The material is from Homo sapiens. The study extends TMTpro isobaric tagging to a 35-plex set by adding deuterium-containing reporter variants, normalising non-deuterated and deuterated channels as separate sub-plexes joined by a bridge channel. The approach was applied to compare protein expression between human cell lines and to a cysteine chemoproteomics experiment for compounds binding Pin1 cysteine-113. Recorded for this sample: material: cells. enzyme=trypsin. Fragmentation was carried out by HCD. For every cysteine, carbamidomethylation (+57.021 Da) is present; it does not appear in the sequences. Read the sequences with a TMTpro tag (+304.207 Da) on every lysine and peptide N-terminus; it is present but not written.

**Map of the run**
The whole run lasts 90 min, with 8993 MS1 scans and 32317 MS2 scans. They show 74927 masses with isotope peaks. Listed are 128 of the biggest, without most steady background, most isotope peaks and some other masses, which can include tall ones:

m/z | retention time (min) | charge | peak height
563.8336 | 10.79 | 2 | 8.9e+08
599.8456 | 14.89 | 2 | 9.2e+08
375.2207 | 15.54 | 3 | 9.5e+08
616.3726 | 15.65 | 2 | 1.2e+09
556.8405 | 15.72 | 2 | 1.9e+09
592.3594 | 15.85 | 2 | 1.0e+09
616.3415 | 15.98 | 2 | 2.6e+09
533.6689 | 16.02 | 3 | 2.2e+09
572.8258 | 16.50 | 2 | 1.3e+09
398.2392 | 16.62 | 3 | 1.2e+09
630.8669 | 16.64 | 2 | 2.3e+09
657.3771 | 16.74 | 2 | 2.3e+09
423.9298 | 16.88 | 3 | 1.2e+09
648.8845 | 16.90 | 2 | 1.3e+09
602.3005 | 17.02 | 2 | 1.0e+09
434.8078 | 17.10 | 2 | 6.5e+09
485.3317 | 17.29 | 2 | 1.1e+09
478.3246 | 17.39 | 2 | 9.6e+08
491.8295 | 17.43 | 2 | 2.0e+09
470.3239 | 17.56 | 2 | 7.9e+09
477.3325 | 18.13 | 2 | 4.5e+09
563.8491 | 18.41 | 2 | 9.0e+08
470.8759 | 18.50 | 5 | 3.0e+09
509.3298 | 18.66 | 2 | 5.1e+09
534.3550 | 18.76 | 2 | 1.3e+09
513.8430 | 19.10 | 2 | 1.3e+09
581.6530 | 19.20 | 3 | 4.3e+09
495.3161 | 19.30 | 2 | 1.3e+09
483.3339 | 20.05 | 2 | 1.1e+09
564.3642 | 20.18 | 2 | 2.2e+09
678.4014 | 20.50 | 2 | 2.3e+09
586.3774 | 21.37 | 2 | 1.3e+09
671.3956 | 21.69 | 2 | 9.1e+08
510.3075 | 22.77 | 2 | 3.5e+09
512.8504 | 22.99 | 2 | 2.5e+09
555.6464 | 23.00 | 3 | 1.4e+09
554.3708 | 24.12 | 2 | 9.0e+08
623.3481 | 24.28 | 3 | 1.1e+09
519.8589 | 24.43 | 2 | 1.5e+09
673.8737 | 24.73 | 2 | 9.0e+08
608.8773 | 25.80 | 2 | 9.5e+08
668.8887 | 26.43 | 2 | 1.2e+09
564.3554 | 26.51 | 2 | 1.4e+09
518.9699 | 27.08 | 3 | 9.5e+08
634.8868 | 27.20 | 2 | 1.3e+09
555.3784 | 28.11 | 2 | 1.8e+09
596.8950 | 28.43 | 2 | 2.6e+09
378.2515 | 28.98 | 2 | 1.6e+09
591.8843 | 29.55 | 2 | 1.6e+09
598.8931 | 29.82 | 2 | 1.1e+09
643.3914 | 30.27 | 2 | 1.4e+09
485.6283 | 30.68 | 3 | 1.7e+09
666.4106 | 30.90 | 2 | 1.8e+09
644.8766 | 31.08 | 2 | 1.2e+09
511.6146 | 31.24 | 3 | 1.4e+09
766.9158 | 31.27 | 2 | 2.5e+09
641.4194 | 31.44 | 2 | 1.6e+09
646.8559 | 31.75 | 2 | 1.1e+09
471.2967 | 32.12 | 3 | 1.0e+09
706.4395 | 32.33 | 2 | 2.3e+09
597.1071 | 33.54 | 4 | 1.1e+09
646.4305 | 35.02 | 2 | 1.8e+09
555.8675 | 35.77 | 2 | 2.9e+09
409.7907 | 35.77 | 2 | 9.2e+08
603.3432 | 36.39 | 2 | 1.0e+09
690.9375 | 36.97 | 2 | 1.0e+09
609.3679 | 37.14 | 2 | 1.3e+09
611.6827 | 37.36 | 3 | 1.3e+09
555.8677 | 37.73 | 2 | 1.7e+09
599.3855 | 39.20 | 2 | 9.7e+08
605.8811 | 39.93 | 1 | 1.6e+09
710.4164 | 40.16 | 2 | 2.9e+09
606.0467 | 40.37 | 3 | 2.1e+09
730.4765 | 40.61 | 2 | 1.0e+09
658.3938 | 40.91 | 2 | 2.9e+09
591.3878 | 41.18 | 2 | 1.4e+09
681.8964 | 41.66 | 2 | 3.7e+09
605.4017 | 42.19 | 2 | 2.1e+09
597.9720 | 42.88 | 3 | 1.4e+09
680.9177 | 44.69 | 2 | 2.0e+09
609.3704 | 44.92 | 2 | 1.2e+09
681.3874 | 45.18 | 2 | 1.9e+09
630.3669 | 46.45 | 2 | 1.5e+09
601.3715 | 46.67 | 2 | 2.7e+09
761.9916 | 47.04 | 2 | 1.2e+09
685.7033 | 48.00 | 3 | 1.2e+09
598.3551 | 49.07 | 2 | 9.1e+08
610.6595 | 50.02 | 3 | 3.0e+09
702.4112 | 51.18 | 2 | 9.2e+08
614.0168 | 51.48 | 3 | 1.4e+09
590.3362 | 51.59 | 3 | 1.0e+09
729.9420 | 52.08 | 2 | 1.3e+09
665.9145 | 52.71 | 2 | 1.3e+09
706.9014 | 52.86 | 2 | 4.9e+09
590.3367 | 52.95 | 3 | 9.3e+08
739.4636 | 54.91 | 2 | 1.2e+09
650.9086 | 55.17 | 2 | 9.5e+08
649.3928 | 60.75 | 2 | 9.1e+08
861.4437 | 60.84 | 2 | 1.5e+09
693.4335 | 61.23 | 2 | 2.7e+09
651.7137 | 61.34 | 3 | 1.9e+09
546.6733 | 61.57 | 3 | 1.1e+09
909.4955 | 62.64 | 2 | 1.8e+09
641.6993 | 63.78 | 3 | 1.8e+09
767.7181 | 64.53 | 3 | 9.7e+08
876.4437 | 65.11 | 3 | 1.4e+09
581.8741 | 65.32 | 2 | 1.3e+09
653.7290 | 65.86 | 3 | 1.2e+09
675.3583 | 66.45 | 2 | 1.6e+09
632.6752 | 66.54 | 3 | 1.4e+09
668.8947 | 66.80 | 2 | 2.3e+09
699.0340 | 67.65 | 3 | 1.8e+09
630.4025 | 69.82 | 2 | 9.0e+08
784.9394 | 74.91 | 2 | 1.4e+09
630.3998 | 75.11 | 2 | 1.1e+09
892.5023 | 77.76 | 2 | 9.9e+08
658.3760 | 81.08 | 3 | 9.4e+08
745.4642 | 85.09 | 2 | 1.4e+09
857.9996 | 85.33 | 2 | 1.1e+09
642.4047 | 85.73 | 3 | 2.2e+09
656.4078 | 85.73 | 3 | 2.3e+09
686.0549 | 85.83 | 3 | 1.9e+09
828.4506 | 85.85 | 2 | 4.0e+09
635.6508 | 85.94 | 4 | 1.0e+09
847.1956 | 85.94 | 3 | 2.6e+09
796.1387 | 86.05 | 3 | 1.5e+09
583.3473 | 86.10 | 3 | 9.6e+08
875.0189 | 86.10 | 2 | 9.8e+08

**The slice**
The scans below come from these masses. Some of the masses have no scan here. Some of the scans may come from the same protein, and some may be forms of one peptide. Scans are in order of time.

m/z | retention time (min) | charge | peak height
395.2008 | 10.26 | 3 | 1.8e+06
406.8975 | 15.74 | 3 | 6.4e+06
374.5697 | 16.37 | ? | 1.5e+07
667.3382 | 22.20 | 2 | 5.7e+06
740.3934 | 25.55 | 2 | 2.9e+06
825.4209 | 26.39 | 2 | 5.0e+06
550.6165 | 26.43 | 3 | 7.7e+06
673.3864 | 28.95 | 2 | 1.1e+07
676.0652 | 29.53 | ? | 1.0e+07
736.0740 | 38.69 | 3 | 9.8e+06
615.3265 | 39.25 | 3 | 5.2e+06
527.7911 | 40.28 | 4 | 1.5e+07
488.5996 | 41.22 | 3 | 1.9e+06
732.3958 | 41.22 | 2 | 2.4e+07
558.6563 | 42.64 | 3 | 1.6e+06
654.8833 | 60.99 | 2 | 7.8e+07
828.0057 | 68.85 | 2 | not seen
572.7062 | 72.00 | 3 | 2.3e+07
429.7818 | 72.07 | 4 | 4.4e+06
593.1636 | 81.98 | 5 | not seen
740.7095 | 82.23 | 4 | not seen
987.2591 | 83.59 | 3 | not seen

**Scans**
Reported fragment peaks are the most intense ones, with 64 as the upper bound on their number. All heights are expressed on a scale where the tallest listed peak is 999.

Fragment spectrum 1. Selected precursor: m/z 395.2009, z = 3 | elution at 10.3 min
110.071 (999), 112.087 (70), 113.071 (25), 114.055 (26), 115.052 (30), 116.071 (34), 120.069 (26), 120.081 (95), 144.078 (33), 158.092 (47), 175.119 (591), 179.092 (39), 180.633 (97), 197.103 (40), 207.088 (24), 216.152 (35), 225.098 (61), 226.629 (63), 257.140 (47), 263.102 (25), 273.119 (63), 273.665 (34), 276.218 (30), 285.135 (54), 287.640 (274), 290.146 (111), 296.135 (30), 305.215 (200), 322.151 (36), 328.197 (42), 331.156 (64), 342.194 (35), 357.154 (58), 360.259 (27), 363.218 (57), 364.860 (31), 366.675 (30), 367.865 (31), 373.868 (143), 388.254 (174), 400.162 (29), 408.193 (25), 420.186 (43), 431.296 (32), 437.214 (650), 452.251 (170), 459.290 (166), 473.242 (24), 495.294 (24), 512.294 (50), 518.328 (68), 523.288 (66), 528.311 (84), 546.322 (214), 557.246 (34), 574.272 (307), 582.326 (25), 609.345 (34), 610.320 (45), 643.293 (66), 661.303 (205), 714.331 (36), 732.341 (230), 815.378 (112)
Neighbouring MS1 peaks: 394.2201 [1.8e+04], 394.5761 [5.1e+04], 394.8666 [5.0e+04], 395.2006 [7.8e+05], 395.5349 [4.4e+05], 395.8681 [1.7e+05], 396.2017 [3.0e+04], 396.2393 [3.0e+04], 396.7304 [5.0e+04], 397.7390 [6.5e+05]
What each peak is:
175.119: y1 +R
661.303: y5
331.156: y5(2+)
732.341: y6 +A
366.675: y6(2+)
452.251: b1 +M[+15.9949]
523.288: b2 +A
158.092: y1-17
643.293: y5-18
322.151: y5-18(2+)
714.331: y6-18
459.290: b2-64
495.294: a2
373.868: p-64(3+)
112.087: imm(R-17)
305.215: intact tag
Candidate peptides: {"M[+15.9949]AQDGWR": 0.75}

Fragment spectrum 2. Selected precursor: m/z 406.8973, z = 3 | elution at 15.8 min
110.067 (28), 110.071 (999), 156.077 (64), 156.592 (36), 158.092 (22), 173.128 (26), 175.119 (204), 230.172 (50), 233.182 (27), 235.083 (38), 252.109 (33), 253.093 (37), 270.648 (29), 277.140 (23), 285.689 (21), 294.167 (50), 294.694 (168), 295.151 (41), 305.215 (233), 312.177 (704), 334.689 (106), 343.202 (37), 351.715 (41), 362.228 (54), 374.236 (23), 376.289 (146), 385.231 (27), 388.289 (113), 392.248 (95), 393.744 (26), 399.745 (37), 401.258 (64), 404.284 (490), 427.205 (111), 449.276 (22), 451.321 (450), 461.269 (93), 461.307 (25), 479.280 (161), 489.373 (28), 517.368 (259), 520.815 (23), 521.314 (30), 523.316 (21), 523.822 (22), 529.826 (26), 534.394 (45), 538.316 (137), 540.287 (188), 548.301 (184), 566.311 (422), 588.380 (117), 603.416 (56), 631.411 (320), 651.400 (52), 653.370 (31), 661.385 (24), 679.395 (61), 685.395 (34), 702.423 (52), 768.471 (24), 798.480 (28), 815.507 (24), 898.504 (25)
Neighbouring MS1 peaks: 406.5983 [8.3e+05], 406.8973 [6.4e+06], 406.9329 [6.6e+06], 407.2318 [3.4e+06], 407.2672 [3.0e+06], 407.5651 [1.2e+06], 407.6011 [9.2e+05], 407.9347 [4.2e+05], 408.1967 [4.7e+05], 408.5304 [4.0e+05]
What each peak is:
175.119: y1 +R
312.177: y2 +H
156.592: y2(2+)
427.205: y3 +D
540.287: y4 +L
270.648: y4(2+)
653.370: y5 +I
392.248: b1 +S
479.280: b2 +S
566.311: b3 +S
679.395: b4 +I
158.092: y1-17
294.167: y2-18
295.151: y2-17
461.269: b2-18
548.301: b3-18
661.385: b4-18
538.316: a3
651.400: a4
253.093: internal DH
110.071: imm(H)
305.215: intact tag
Candidate peptides: {"SSSILDHR": 0.99}

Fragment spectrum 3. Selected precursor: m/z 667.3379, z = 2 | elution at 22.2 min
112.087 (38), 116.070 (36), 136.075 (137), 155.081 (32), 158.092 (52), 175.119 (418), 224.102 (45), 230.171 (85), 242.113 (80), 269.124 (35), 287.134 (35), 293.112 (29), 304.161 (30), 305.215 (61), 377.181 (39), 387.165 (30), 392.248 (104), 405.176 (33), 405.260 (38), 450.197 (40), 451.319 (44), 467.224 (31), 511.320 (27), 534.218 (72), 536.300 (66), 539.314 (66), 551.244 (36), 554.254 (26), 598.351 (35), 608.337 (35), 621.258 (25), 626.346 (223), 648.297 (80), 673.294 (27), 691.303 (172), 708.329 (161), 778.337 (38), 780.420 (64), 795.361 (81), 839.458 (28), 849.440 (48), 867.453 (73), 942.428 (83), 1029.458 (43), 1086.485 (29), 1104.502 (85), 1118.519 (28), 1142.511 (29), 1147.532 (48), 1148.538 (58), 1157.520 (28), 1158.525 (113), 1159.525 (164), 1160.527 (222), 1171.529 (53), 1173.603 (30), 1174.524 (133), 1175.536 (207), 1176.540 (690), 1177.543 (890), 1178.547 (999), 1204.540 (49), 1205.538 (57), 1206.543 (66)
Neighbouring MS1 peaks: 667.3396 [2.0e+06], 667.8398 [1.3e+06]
What each peak is:
175.119: y1 +R
304.161: y2 +E
467.224: y3 +Y
554.254: y4 +S
708.329: y6 +PG
795.361: y7 +S
942.428: y8 +F
392.248: b1 +S
539.314: b2 +F
626.346: b3 +S
780.420: b5 +PG
867.453: b6 +S
158.092: y1-17
287.134: y2-17
450.197: y3-17
691.303: y6-17
778.337: y7-17
608.337: b3-18
849.440: b6-18
511.320: a2
598.351: a3
839.458: a6
224.102: internal SPG-18
242.113: internal SPG
405.176: internal PGSY
534.218: internal PGSYE
112.087: imm(R-17)
136.075: imm(Y)
305.215: intact tag
Candidate peptides: {"SFSPGSYER": 0.99}

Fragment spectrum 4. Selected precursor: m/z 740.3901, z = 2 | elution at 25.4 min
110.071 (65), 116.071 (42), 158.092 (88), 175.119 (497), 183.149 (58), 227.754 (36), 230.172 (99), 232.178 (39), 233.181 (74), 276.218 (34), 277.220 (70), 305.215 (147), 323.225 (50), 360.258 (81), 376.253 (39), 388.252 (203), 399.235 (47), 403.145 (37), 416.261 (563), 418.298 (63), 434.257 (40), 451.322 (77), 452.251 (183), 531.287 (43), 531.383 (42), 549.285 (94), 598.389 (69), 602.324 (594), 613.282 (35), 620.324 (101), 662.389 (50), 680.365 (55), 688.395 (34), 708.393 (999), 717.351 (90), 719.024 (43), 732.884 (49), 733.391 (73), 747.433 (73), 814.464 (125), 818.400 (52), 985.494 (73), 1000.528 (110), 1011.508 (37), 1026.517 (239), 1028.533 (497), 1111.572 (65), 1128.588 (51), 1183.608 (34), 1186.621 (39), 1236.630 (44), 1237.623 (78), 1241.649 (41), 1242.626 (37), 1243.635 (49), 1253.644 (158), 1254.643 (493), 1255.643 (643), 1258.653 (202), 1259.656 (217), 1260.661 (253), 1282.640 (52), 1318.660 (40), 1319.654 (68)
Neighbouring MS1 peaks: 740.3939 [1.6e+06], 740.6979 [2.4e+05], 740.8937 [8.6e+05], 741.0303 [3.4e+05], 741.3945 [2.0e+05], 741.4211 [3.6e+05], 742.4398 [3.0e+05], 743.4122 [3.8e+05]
What each peak is:
175.119: y1 +R
416.261: y3 +QI
531.287: y4 +D
602.324: y5 +A
717.351: y6 +D
818.400: y7 +T
1028.533: y9 +PI
452.251: b1 +M[+15.9949]
662.389: b3 +PI
158.092: y1-17
399.235: y3-17
1011.508: y9-17
598.389: b3-64
814.464: b5-64
1000.528: b7-64
1128.588: b8-64
708.393: p-64(2+)
403.145: internal TDAD
613.282: internal PITDAD
305.215: intact tag
Candidate peptides: {"M[+15.9949]PITDADQIR": 0.90}

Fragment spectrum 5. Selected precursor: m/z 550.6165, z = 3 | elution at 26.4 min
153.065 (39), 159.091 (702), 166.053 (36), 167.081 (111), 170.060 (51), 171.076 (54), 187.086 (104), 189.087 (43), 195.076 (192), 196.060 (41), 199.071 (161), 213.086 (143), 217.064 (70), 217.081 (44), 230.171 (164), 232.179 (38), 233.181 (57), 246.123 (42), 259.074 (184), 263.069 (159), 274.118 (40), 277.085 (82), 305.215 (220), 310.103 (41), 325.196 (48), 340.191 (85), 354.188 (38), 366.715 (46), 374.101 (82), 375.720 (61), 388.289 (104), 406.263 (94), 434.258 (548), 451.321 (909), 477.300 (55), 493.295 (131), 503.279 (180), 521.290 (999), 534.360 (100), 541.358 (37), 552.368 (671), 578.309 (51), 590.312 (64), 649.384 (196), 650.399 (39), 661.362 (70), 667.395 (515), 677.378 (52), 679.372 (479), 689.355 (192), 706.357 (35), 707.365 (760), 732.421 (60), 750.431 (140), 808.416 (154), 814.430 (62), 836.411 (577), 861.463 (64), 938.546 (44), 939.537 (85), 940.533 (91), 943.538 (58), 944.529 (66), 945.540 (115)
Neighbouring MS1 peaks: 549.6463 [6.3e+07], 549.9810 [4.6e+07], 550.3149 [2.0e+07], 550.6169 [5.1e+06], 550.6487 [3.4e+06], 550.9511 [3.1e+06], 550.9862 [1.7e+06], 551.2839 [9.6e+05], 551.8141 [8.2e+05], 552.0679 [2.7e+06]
What each peak is:
451.321: y1 +K
552.368: y2 +T
667.395: y3 +D
814.430: y4 +M[+15.9949]
434.258: b1 +E
521.290: b2 +S
707.365: b3 +W
836.411: b4 +E
534.360: y2-18
649.384: y3-18
325.196: y3-18(2+)
750.431: y4-64
503.279: b2-18
689.355: b3-18
406.263: a1
493.295: a2
679.372: a3
808.416: a4
189.087: internal DT-28
199.071: internal DT-18
217.081: internal DT
246.123: internal SW-28
259.074: internal EM[+15.9949]-18
263.069: internal M[+15.9949]D
274.118: internal SW
277.085: internal EM[+15.9949]
159.091: imm(W)
305.215: intact tag
Candidate peptides: {"ESWEM[+15.9949]DTK": 0.99}

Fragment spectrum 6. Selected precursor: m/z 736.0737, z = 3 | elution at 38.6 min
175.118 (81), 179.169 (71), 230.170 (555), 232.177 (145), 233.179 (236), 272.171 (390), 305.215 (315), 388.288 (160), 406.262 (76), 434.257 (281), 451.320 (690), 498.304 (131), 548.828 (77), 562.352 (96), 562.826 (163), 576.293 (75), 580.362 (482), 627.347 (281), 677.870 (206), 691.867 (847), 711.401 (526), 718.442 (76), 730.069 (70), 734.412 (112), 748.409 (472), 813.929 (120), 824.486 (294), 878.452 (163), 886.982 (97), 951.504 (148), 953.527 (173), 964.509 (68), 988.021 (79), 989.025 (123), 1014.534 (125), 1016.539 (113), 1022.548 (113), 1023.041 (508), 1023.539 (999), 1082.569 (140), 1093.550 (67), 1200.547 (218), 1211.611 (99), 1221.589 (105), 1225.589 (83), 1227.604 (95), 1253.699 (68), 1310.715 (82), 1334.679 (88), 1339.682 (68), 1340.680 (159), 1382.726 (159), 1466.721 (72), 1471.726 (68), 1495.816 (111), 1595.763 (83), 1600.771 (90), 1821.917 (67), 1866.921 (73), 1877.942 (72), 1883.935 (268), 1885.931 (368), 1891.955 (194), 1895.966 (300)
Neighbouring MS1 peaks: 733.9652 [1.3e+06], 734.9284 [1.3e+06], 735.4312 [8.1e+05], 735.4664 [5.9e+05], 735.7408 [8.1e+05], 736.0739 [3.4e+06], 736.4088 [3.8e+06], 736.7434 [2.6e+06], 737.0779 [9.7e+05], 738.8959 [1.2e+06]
What each peak is:
451.320: y1 +K
580.362: y2 +E
711.401: y3 +M
824.486: y4 +L
953.527: y5 +E
1082.569: y6 +E
1211.611: y7 +E
886.982: y9(2+) +KE
434.257: b1 +E
498.304: b3(2+) +KE
562.826: b4(2+) +E
627.347: b5(2+) +E
1382.726: b6 +E
691.867: b6(2+)
1495.816: b7 +L
748.409: b7(2+)
813.929: b8(2+) +M
878.452: b9(2+) +E
562.352: y2-18
406.262: a1
730.069: p-18(3+)
305.215: intact tag
Candidate peptides: {"EKEEEELMEK": 0.99}

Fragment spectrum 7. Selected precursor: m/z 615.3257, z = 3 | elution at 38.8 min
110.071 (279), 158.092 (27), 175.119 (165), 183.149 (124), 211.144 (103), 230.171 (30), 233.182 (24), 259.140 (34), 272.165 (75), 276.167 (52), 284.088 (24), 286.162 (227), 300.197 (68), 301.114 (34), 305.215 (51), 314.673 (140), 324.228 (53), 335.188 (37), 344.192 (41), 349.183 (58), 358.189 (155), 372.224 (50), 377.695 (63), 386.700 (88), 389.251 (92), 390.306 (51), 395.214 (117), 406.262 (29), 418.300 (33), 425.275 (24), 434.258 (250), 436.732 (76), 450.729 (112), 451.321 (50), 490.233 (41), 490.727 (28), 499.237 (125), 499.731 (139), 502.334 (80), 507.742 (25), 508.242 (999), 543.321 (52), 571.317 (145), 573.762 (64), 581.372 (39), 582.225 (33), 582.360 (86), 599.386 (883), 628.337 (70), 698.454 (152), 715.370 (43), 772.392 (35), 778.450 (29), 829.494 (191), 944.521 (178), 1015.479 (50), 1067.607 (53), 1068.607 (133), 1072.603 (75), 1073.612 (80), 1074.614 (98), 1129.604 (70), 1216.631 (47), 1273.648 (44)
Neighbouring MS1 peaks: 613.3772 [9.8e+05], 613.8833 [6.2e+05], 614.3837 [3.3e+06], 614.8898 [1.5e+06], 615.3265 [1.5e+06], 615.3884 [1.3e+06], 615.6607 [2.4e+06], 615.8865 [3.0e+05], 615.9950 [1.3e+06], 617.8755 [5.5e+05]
What each peak is:
175.119: y1 +R
276.167: y2 +T
389.251: y3 +L
502.334: y4 +I
599.386: y5 +P
300.197: y5(2+)
698.454: y6 +V
829.494: y7 +M
944.521: y8 +D
1129.604: y10 +GQ
1216.631: y11 +S
1273.648: y12 +G
434.258: b1 +E
571.317: b2 +H
286.162: b2(2+)
628.337: b3 +G
314.673: b3(2+)
715.370: b4 +S
358.189: b4(2+)
772.392: b5 +G
386.700: b5(2+)
450.729: b6(2+) +Q
1015.479: b7 +D
508.242: b7(2+)
573.762: b8(2+) +M
158.092: y1-17
259.140: y2-17
372.224: y3-17
581.372: y5-18
582.360: y5-17
349.183: b4-18(2+)
377.695: b5-18(2+)
499.237: b7-18(2+)
499.731: b7-17(2+)
406.262: a1
543.321: a2
183.149: internal PI-28
211.144: internal PI
301.114: internal GQD
324.228: internal PIL
425.275: internal PILT
110.071: imm(H)
305.215: intact tag
Candidate peptides: {"EHGSGQDMVPILTR": 0.99}

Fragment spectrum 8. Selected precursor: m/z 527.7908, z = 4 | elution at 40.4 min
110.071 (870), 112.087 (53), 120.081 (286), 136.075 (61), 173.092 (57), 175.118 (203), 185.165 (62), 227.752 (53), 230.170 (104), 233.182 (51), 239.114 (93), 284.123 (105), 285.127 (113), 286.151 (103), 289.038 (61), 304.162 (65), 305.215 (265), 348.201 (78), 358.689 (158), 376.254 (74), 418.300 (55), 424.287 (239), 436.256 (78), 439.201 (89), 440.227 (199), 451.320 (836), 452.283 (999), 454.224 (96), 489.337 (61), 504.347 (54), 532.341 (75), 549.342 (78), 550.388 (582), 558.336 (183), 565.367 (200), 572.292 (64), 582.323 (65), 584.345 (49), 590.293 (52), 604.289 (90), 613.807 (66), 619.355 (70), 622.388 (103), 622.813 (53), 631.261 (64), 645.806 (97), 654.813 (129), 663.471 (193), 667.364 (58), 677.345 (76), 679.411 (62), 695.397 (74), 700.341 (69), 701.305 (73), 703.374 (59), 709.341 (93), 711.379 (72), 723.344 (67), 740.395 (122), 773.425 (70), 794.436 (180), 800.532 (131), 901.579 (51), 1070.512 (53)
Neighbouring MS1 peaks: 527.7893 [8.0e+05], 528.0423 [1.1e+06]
What each peak is:
451.320: y1 +K
550.388: y2 +V
663.471: y3 +L
800.532: y4 +H
901.579: y5 +T
584.345: y7(2+) +EH
452.283: b1 +F
565.367: b2 +L
622.388: b3 +G
679.411: b4 +G
794.436: b5 +D
1070.512: b7 +M[+15.9949]E
604.289: b8(2+) +H
654.813: b9(2+) +T
723.344: b10(2+) +H
645.806: b9-18(2+)
424.287: a1
239.114: internal HT
110.071: imm(H)
120.081: imm(F)
305.215: intact tag
Candidate peptides: {"FLGGDM[+15.9949]EHTHLVK": 0.99}

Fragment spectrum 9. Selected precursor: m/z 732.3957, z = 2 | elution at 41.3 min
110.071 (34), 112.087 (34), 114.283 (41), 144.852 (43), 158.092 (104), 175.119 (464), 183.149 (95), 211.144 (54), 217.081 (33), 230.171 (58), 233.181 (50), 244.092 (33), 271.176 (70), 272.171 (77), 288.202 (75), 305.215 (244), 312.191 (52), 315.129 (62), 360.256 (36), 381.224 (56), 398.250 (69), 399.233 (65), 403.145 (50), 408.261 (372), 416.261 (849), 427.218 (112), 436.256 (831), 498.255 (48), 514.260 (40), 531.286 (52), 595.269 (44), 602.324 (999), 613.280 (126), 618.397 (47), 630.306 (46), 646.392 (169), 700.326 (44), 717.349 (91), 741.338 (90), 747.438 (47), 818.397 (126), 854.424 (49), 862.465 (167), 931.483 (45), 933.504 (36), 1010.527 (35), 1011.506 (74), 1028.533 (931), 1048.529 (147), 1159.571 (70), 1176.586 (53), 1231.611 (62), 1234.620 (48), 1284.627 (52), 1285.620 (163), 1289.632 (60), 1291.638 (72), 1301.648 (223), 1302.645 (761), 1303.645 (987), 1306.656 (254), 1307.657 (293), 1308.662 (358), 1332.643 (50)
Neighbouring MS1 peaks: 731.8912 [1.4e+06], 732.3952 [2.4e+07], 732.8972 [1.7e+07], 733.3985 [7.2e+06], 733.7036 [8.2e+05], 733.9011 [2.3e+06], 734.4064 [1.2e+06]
Compared with scan 4, the neutral mass is about 15.99 Da lighter. The peaks in common include that scan's y1, y3, y4, y5, y6, y7 and y9. Moved by the same mass: scan 4's b1 to 436.256, b3 to 646.392.
What each peak is:
175.119: y1 +R
288.202: y2 +I
416.261: y3 +Q
531.286: y4 +D
602.324: y5 +A
717.349: y6 +D
818.397: y7 +T
931.483: y8 +I
1028.533: y9 +P
436.256: b1 +M
646.392: b3 +PI
747.438: b4 +T
862.465: b5 +D
933.504: b6 +A
1048.529: b7 +D
1176.586: b8 +Q
158.092: y1-17
271.176: y2-17
398.250: y3-18
399.233: y3-17
514.260: y4-17
700.326: y6-17
1010.527: y9-18
1011.506: y9-17
408.261: a1
618.397: a3
183.149: internal PI-28
211.144: internal PI
217.081: internal TD
244.092: internal DQ
312.191: internal PIT
315.129: internal ADQ
403.145: internal TDAD
427.218: internal PITD
498.255: internal PITDA
613.280: internal PITDAD
112.087: imm(R-17)
305.215: intact tag
Candidate peptides: {"MPITDADQIR": 0.99}

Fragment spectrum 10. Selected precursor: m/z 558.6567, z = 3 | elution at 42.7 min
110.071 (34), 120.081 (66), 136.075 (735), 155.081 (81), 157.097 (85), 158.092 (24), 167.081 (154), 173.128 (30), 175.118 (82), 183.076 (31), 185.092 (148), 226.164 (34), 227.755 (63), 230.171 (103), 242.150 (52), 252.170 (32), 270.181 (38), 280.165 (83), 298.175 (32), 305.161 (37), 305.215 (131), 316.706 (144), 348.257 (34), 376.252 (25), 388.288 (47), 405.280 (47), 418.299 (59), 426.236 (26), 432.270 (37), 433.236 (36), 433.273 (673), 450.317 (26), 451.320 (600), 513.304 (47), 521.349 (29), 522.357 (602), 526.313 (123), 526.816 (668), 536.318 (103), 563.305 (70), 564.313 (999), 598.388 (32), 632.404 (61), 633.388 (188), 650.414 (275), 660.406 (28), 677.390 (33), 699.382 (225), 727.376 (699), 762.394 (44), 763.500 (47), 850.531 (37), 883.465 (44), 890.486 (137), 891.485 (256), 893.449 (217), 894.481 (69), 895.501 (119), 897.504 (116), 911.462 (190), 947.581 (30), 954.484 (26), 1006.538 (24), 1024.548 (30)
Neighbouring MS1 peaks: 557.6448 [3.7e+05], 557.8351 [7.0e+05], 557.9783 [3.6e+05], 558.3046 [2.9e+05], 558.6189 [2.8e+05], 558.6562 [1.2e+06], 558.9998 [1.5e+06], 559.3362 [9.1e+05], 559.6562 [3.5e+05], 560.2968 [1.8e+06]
What each peak is:
451.320: y1 +K
226.164: y1(2+)
522.357: y2 +A
650.414: y3 +Q
763.500: y4 +I
850.531: y5 +S
947.581: y6 +P
433.273: b1 +Q
564.313: b2 +M
727.376: b3 +Y
911.462: b5 +PS
1024.548: b6 +I
632.404: y3-18
633.388: y3-17
893.449: b5-18
1006.538: b6-18
405.280: a1
536.318: a2
699.382: a3
883.465: a5
157.097: internal PS-28
167.081: internal PS-18
185.092: internal PS
242.150: internal IQ
280.165: internal PSI-18
298.175: internal PSI
426.236: internal PSIQ
136.075: imm(Y)
305.215: intact tag
Candidate peptides: {"QMYPSIQAK": 0.99}

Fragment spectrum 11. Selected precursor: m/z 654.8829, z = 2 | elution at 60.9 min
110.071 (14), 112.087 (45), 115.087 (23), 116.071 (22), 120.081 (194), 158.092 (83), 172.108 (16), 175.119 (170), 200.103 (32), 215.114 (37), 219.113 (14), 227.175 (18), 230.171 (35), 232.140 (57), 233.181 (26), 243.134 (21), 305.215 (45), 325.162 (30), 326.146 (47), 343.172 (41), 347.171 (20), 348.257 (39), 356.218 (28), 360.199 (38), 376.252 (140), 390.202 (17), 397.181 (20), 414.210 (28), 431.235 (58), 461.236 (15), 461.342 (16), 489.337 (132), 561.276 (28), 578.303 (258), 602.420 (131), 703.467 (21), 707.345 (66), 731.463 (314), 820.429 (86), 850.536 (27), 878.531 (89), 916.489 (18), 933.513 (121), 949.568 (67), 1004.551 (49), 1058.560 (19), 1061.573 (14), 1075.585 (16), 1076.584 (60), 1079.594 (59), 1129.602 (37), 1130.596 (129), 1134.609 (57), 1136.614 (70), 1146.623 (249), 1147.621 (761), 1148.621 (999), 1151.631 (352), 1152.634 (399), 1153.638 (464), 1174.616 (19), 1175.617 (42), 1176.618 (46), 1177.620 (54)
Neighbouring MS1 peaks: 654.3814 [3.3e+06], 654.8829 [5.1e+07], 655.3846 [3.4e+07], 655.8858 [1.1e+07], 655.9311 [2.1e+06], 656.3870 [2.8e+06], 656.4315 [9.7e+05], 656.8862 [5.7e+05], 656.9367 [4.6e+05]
What each peak is:
175.119: y1 +R
232.140: y2 +G
360.199: y3 +Q
431.235: y4 +A
578.303: y5 +F
707.345: y6 +E
820.429: y7 +L
933.513: y8 +L
376.252: b1 +A
489.337: b2 +L
602.420: b3 +L
731.463: b4 +E
878.531: b5 +F
949.568: b6 +A
158.092: y1-17
215.114: y2-17
343.172: y3-17
414.210: y4-17
561.276: y5-17
916.489: y8-17
348.257: a1
461.342: a2
703.467: a4
850.536: a5
347.171: internal FAQ
356.218: internal LLE
390.202: internal LEF
461.236: internal LEFA
112.087: imm(R-17)
120.081: imm(F)
305.215: intact tag
Candidate peptides: {"ALLEFAQGR": 0.99}

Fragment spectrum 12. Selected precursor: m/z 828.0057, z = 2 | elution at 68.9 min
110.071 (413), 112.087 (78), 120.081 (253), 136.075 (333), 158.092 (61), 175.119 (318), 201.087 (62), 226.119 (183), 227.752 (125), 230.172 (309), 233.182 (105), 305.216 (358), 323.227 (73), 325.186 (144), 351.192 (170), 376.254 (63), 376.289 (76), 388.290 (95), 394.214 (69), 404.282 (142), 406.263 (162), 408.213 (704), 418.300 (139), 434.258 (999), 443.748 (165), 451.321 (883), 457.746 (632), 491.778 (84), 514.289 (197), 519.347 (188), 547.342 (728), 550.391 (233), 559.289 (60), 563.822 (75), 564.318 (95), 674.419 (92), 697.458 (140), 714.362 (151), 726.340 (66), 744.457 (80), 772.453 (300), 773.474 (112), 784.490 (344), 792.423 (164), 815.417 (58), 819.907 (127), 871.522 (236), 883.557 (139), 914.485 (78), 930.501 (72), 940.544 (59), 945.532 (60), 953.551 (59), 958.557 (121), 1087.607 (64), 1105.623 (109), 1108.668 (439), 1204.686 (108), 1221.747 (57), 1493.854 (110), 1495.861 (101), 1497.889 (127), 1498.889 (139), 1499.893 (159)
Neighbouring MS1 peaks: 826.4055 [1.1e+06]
What each peak is:
451.321: y1 +K
550.391: y2 +V
697.458: y3 +F
784.490: y4 +S
883.557: y5 +V
1108.668: y7 +PQ
1221.747: y8 +L
434.258: b1 +E
547.342: b2 +L
772.453: b4 +PQ
871.522: b5 +V
958.557: b6 +S
1105.623: b7 +F
1204.686: b8 +V
940.544: b6-18
1087.607: b7-18
406.263: a1
519.347: a2
744.457: a4
226.119: internal PQ
325.186: internal PQV
559.289: internal PQVSF
120.081: imm(F)
305.216: intact tag
Candidate peptides: {"ELPQVSFVK": 0.99}

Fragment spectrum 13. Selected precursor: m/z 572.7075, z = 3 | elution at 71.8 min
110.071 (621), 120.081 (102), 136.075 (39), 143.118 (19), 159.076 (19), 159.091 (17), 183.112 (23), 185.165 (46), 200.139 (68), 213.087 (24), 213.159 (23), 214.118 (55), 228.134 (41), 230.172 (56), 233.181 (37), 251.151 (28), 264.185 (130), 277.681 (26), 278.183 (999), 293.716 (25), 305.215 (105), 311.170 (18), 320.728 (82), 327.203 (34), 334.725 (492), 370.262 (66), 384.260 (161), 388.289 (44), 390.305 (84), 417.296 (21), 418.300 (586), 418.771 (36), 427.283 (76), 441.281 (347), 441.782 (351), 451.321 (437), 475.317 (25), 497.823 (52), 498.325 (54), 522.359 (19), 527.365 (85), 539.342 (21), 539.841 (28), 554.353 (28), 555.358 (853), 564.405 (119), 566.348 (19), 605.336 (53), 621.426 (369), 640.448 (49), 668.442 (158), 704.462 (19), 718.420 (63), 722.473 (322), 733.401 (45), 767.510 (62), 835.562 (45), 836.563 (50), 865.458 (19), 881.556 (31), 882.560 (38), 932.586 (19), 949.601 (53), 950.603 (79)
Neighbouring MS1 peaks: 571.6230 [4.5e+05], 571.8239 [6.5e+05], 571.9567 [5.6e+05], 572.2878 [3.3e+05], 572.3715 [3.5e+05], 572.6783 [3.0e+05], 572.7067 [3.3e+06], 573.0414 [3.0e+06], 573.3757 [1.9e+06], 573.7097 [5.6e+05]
What each peak is:
451.321: y1 +K
564.405: y2 +L
621.426: y3 +G
722.473: y4 +T
835.562: y5 +L
949.601: y6 +N
418.300: b1 +I
555.358: b2 +H
278.183: b2(2+)
668.442: b3 +L
334.725: b3(2+)
767.510: b4 +V
384.260: b4(2+)
881.556: b5 +N
441.281: b5(2+)
497.823: b6(2+) +L
704.462: y4-18
539.342: b7-18(2+)
390.305: a1
527.365: a2
640.448: a3
159.076: internal TG
185.165: internal LV-28
200.139: internal NL-28
213.159: internal LV
214.118: internal VN
228.134: internal NL
251.151: internal HL
327.203: internal LVN
110.071: imm(H)
305.215: intact tag
441.782: b5(2+)+i
498.325: b6(2+)+i
539.841: b7-18(2+)+i
Candidate peptides: {"IHLVNLTGLK": 0.99}

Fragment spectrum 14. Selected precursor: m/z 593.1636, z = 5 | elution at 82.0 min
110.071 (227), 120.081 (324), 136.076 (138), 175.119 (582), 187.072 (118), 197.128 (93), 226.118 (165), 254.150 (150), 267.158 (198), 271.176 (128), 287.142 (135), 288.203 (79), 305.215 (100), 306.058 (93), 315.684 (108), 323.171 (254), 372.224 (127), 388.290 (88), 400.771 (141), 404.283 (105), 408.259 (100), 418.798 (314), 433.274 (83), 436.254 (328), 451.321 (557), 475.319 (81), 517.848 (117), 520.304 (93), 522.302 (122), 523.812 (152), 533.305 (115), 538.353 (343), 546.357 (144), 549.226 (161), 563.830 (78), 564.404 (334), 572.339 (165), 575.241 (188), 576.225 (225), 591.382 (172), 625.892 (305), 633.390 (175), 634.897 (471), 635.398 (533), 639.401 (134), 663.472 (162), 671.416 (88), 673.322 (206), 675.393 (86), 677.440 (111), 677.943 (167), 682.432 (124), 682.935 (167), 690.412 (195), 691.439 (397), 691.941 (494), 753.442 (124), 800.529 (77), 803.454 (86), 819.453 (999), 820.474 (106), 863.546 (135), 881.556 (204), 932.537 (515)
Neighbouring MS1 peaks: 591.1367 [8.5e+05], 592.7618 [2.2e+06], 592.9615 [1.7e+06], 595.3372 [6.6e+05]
What each peak is:
451.321: y1 +K
538.353: y2 +S
639.401: y3 +T
753.442: y4 +N
523.812: y7(2+) +PPV
572.339: y8(2+) +P
404.283: b1 +V
418.798: b2(2+) +K
517.848: b4(2+) +PT
591.382: b5(2+) +F
634.897: b6(2+) +S
691.439: b7(2+) +L
932.537: y6-17
563.830: y8-17(2+)
625.892: b6-18(2+)
682.432: b7-18(2+)
323.171: internal PPQ
436.254: internal LPPQ
533.305: internal PPQLP
120.081: imm(F)
305.215: intact tag
635.398: b6(2+)+i
682.935: b7-18(2+)+i
691.941: b7(2+)+i
Candidate peptides: {"VKPTFSLPPQLPPPVNTSK at M+2": 0.99}

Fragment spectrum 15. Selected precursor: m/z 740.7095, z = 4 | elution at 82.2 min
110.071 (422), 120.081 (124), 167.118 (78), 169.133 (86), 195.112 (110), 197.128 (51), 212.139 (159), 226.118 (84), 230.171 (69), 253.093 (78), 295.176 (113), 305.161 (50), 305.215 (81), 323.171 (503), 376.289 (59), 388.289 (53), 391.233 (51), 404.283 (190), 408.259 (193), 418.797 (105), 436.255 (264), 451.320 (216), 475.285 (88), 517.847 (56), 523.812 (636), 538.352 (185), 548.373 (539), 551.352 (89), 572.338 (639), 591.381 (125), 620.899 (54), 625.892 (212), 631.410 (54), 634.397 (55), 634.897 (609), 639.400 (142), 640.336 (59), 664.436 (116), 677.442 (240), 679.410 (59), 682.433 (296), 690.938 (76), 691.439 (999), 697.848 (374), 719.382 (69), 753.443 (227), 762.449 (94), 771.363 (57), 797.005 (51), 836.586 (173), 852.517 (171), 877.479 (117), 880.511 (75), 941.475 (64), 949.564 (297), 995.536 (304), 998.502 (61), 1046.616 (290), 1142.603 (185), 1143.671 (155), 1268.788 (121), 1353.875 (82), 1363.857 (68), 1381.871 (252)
What each peak is:
451.320: y1 +K
538.352: y2 +S
639.400: y3 +T
753.443: y4 +N
852.517: y5 +V
949.564: y6 +P
475.285: y6(2+)
1046.616: y7 +P
523.812: y7(2+)
1143.671: y8 +P
572.338: y8(2+)
404.283: b1 +V
836.586: b2 +K
418.797: b2(2+)
517.847: b4(2+) +PT
591.381: b5(2+) +F
1268.788: b6 +S
634.897: b6(2+)
1381.871: b7 +L
691.439: b7(2+)
625.892: b6-18(2+)
1363.857: b7-18
682.433: b7-18(2+)
376.289: a1
1353.875: a7
167.118: internal PP-28
169.133: internal PV-28
195.112: internal PP
197.128: internal PV
226.118: internal PQ
323.171: internal PPQ
391.233: internal PPPV
436.255: internal LPPQ
631.410: internal KPT
120.081: imm(F)
305.215: intact tag
Candidate peptides: {"VKPTFSLPPQLPPPVNTSK": 0.90}

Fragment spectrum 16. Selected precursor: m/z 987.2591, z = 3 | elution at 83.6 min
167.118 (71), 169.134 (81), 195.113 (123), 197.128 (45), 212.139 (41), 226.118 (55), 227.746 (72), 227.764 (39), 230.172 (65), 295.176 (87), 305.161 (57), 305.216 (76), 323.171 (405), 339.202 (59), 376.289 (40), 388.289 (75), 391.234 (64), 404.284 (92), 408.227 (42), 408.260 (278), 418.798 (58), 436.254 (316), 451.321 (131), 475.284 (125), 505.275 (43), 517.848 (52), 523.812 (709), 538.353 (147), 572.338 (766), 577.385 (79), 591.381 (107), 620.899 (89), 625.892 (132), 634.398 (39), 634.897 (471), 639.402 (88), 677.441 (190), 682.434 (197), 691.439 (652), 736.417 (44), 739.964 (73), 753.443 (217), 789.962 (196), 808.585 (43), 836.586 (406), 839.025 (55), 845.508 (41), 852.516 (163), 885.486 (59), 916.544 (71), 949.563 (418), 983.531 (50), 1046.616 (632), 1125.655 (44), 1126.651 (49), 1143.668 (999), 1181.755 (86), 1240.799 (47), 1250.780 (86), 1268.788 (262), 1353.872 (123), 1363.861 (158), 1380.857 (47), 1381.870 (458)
The same neutral mass as scan 15, in a different charge state. The peaks in common include that scan's y4, y5, y6, y6(2+), y7, y7(2+), y8 and y8(2+).
What each peak is:
451.321: y1 +K
538.353: y2 +S
639.402: y3 +T
753.443: y4 +N
852.516: y5 +V
949.563: y6 +P
475.284: y6(2+)
1046.616: y7 +P
523.812: y7(2+)
1143.668: y8 +P
572.338: y8(2+)
789.962: y12(2+)
404.284: b1 +V
836.586: b2 +K
418.798: b2(2+)
517.848: b4(2+) +PT
1181.755: b5 +F
591.381: b5(2+)
1268.788: b6 +S
634.897: b6(2+)
1381.870: b7 +L
691.439: b7(2+)
739.964: b8(2+) +P
736.417: y4-17
1125.655: y8-18
1126.651: y8-17
1250.780: b6-18
625.892: b6-18(2+)
1363.861: b7-18
682.434: b7-18(2+)
376.289: a1
808.585: a2
1240.799: a6
1353.872: a7
167.118: internal PP-28
169.134: internal PV-28
195.113: internal PP
197.128: internal PV
226.118: internal PQ
323.171: internal PPQ
339.202: internal PQL
391.234: internal PPPV
408.227: internal PPVN
436.254: internal LPPQ
505.275: internal PPPVN
305.216: intact tag
Candidate peptides: {"VKPTFSLPPQLPPPVNTSK": 0.90}

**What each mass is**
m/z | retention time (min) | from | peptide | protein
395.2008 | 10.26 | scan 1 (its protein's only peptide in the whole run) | M[+15.9949]AQDGWR (uncertain) | NAGA, if the peptide is right (rests on one peptide)
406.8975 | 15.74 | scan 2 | SSSILDHR | DUSP12
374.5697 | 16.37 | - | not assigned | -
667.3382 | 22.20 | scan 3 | SFSPGSYER | NF1
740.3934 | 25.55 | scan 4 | M[+15.9949]PITDADQIR | DCAF1
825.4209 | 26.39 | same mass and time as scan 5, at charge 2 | ESWEM[+15.9949]DTK | FKBP5
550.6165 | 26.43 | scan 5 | ESWEM[+15.9949]DTK | FKBP5
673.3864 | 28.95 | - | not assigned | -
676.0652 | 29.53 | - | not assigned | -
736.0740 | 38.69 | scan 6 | EKEEEELMEK | IK
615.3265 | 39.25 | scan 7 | EHGSGQDMVPILTR | DCAF1
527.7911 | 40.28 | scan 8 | FLGGDM[+15.9949]EHTHLVK | IK
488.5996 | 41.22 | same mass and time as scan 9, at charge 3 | MPITDADQIR | DCAF1
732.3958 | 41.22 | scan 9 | MPITDADQIR | DCAF1
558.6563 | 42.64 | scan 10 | QMYPSIQAK | NF1
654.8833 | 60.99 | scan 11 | ALLEFAQGR | POLRMT
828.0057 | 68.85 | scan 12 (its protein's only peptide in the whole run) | ELPQVSFVK | GLRX3 (rests on one peptide)
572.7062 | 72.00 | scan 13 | IHLVNLTGLK | POLRMT
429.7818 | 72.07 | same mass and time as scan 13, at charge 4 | IHLVNLTGLK | POLRMT
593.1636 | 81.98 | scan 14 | VKPTFSLPPQLPPPVNTSK at M+2 | POLRMT
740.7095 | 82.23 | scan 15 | VKPTFSLPPQLPPPVNTSK | POLRMT
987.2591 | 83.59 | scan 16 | VKPTFSLPPQLPPPVNTSK | POLRMT

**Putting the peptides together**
- Scans 3 and 10: 2 peptides of Neurofibromin (NF1, P21359). These scans cover residues 1987-1995 and 2186-2194 of its 2839 residues.
- Scans 4, 7 and 9: 2 peptides of DDB1- and CUL4-associated factor 1 (DCAF1, Q9Y4B6). These scans cover residues 24-37 and 746-755 of its 1507 residues.
- Scans 6 and 8: 2 peptides of Protein Red (IK, Q13123). These scans cover residues 152-164 and 182-191 of its 557 residues.
- Scans 11, 13, 14, 15 and 16: 3 peptides of DNA-directed RNA polymerase, mitochondrial (POLRMT, O00411). These scans cover residues 354-372, 823-831 and 843-852 of its 1230 residues.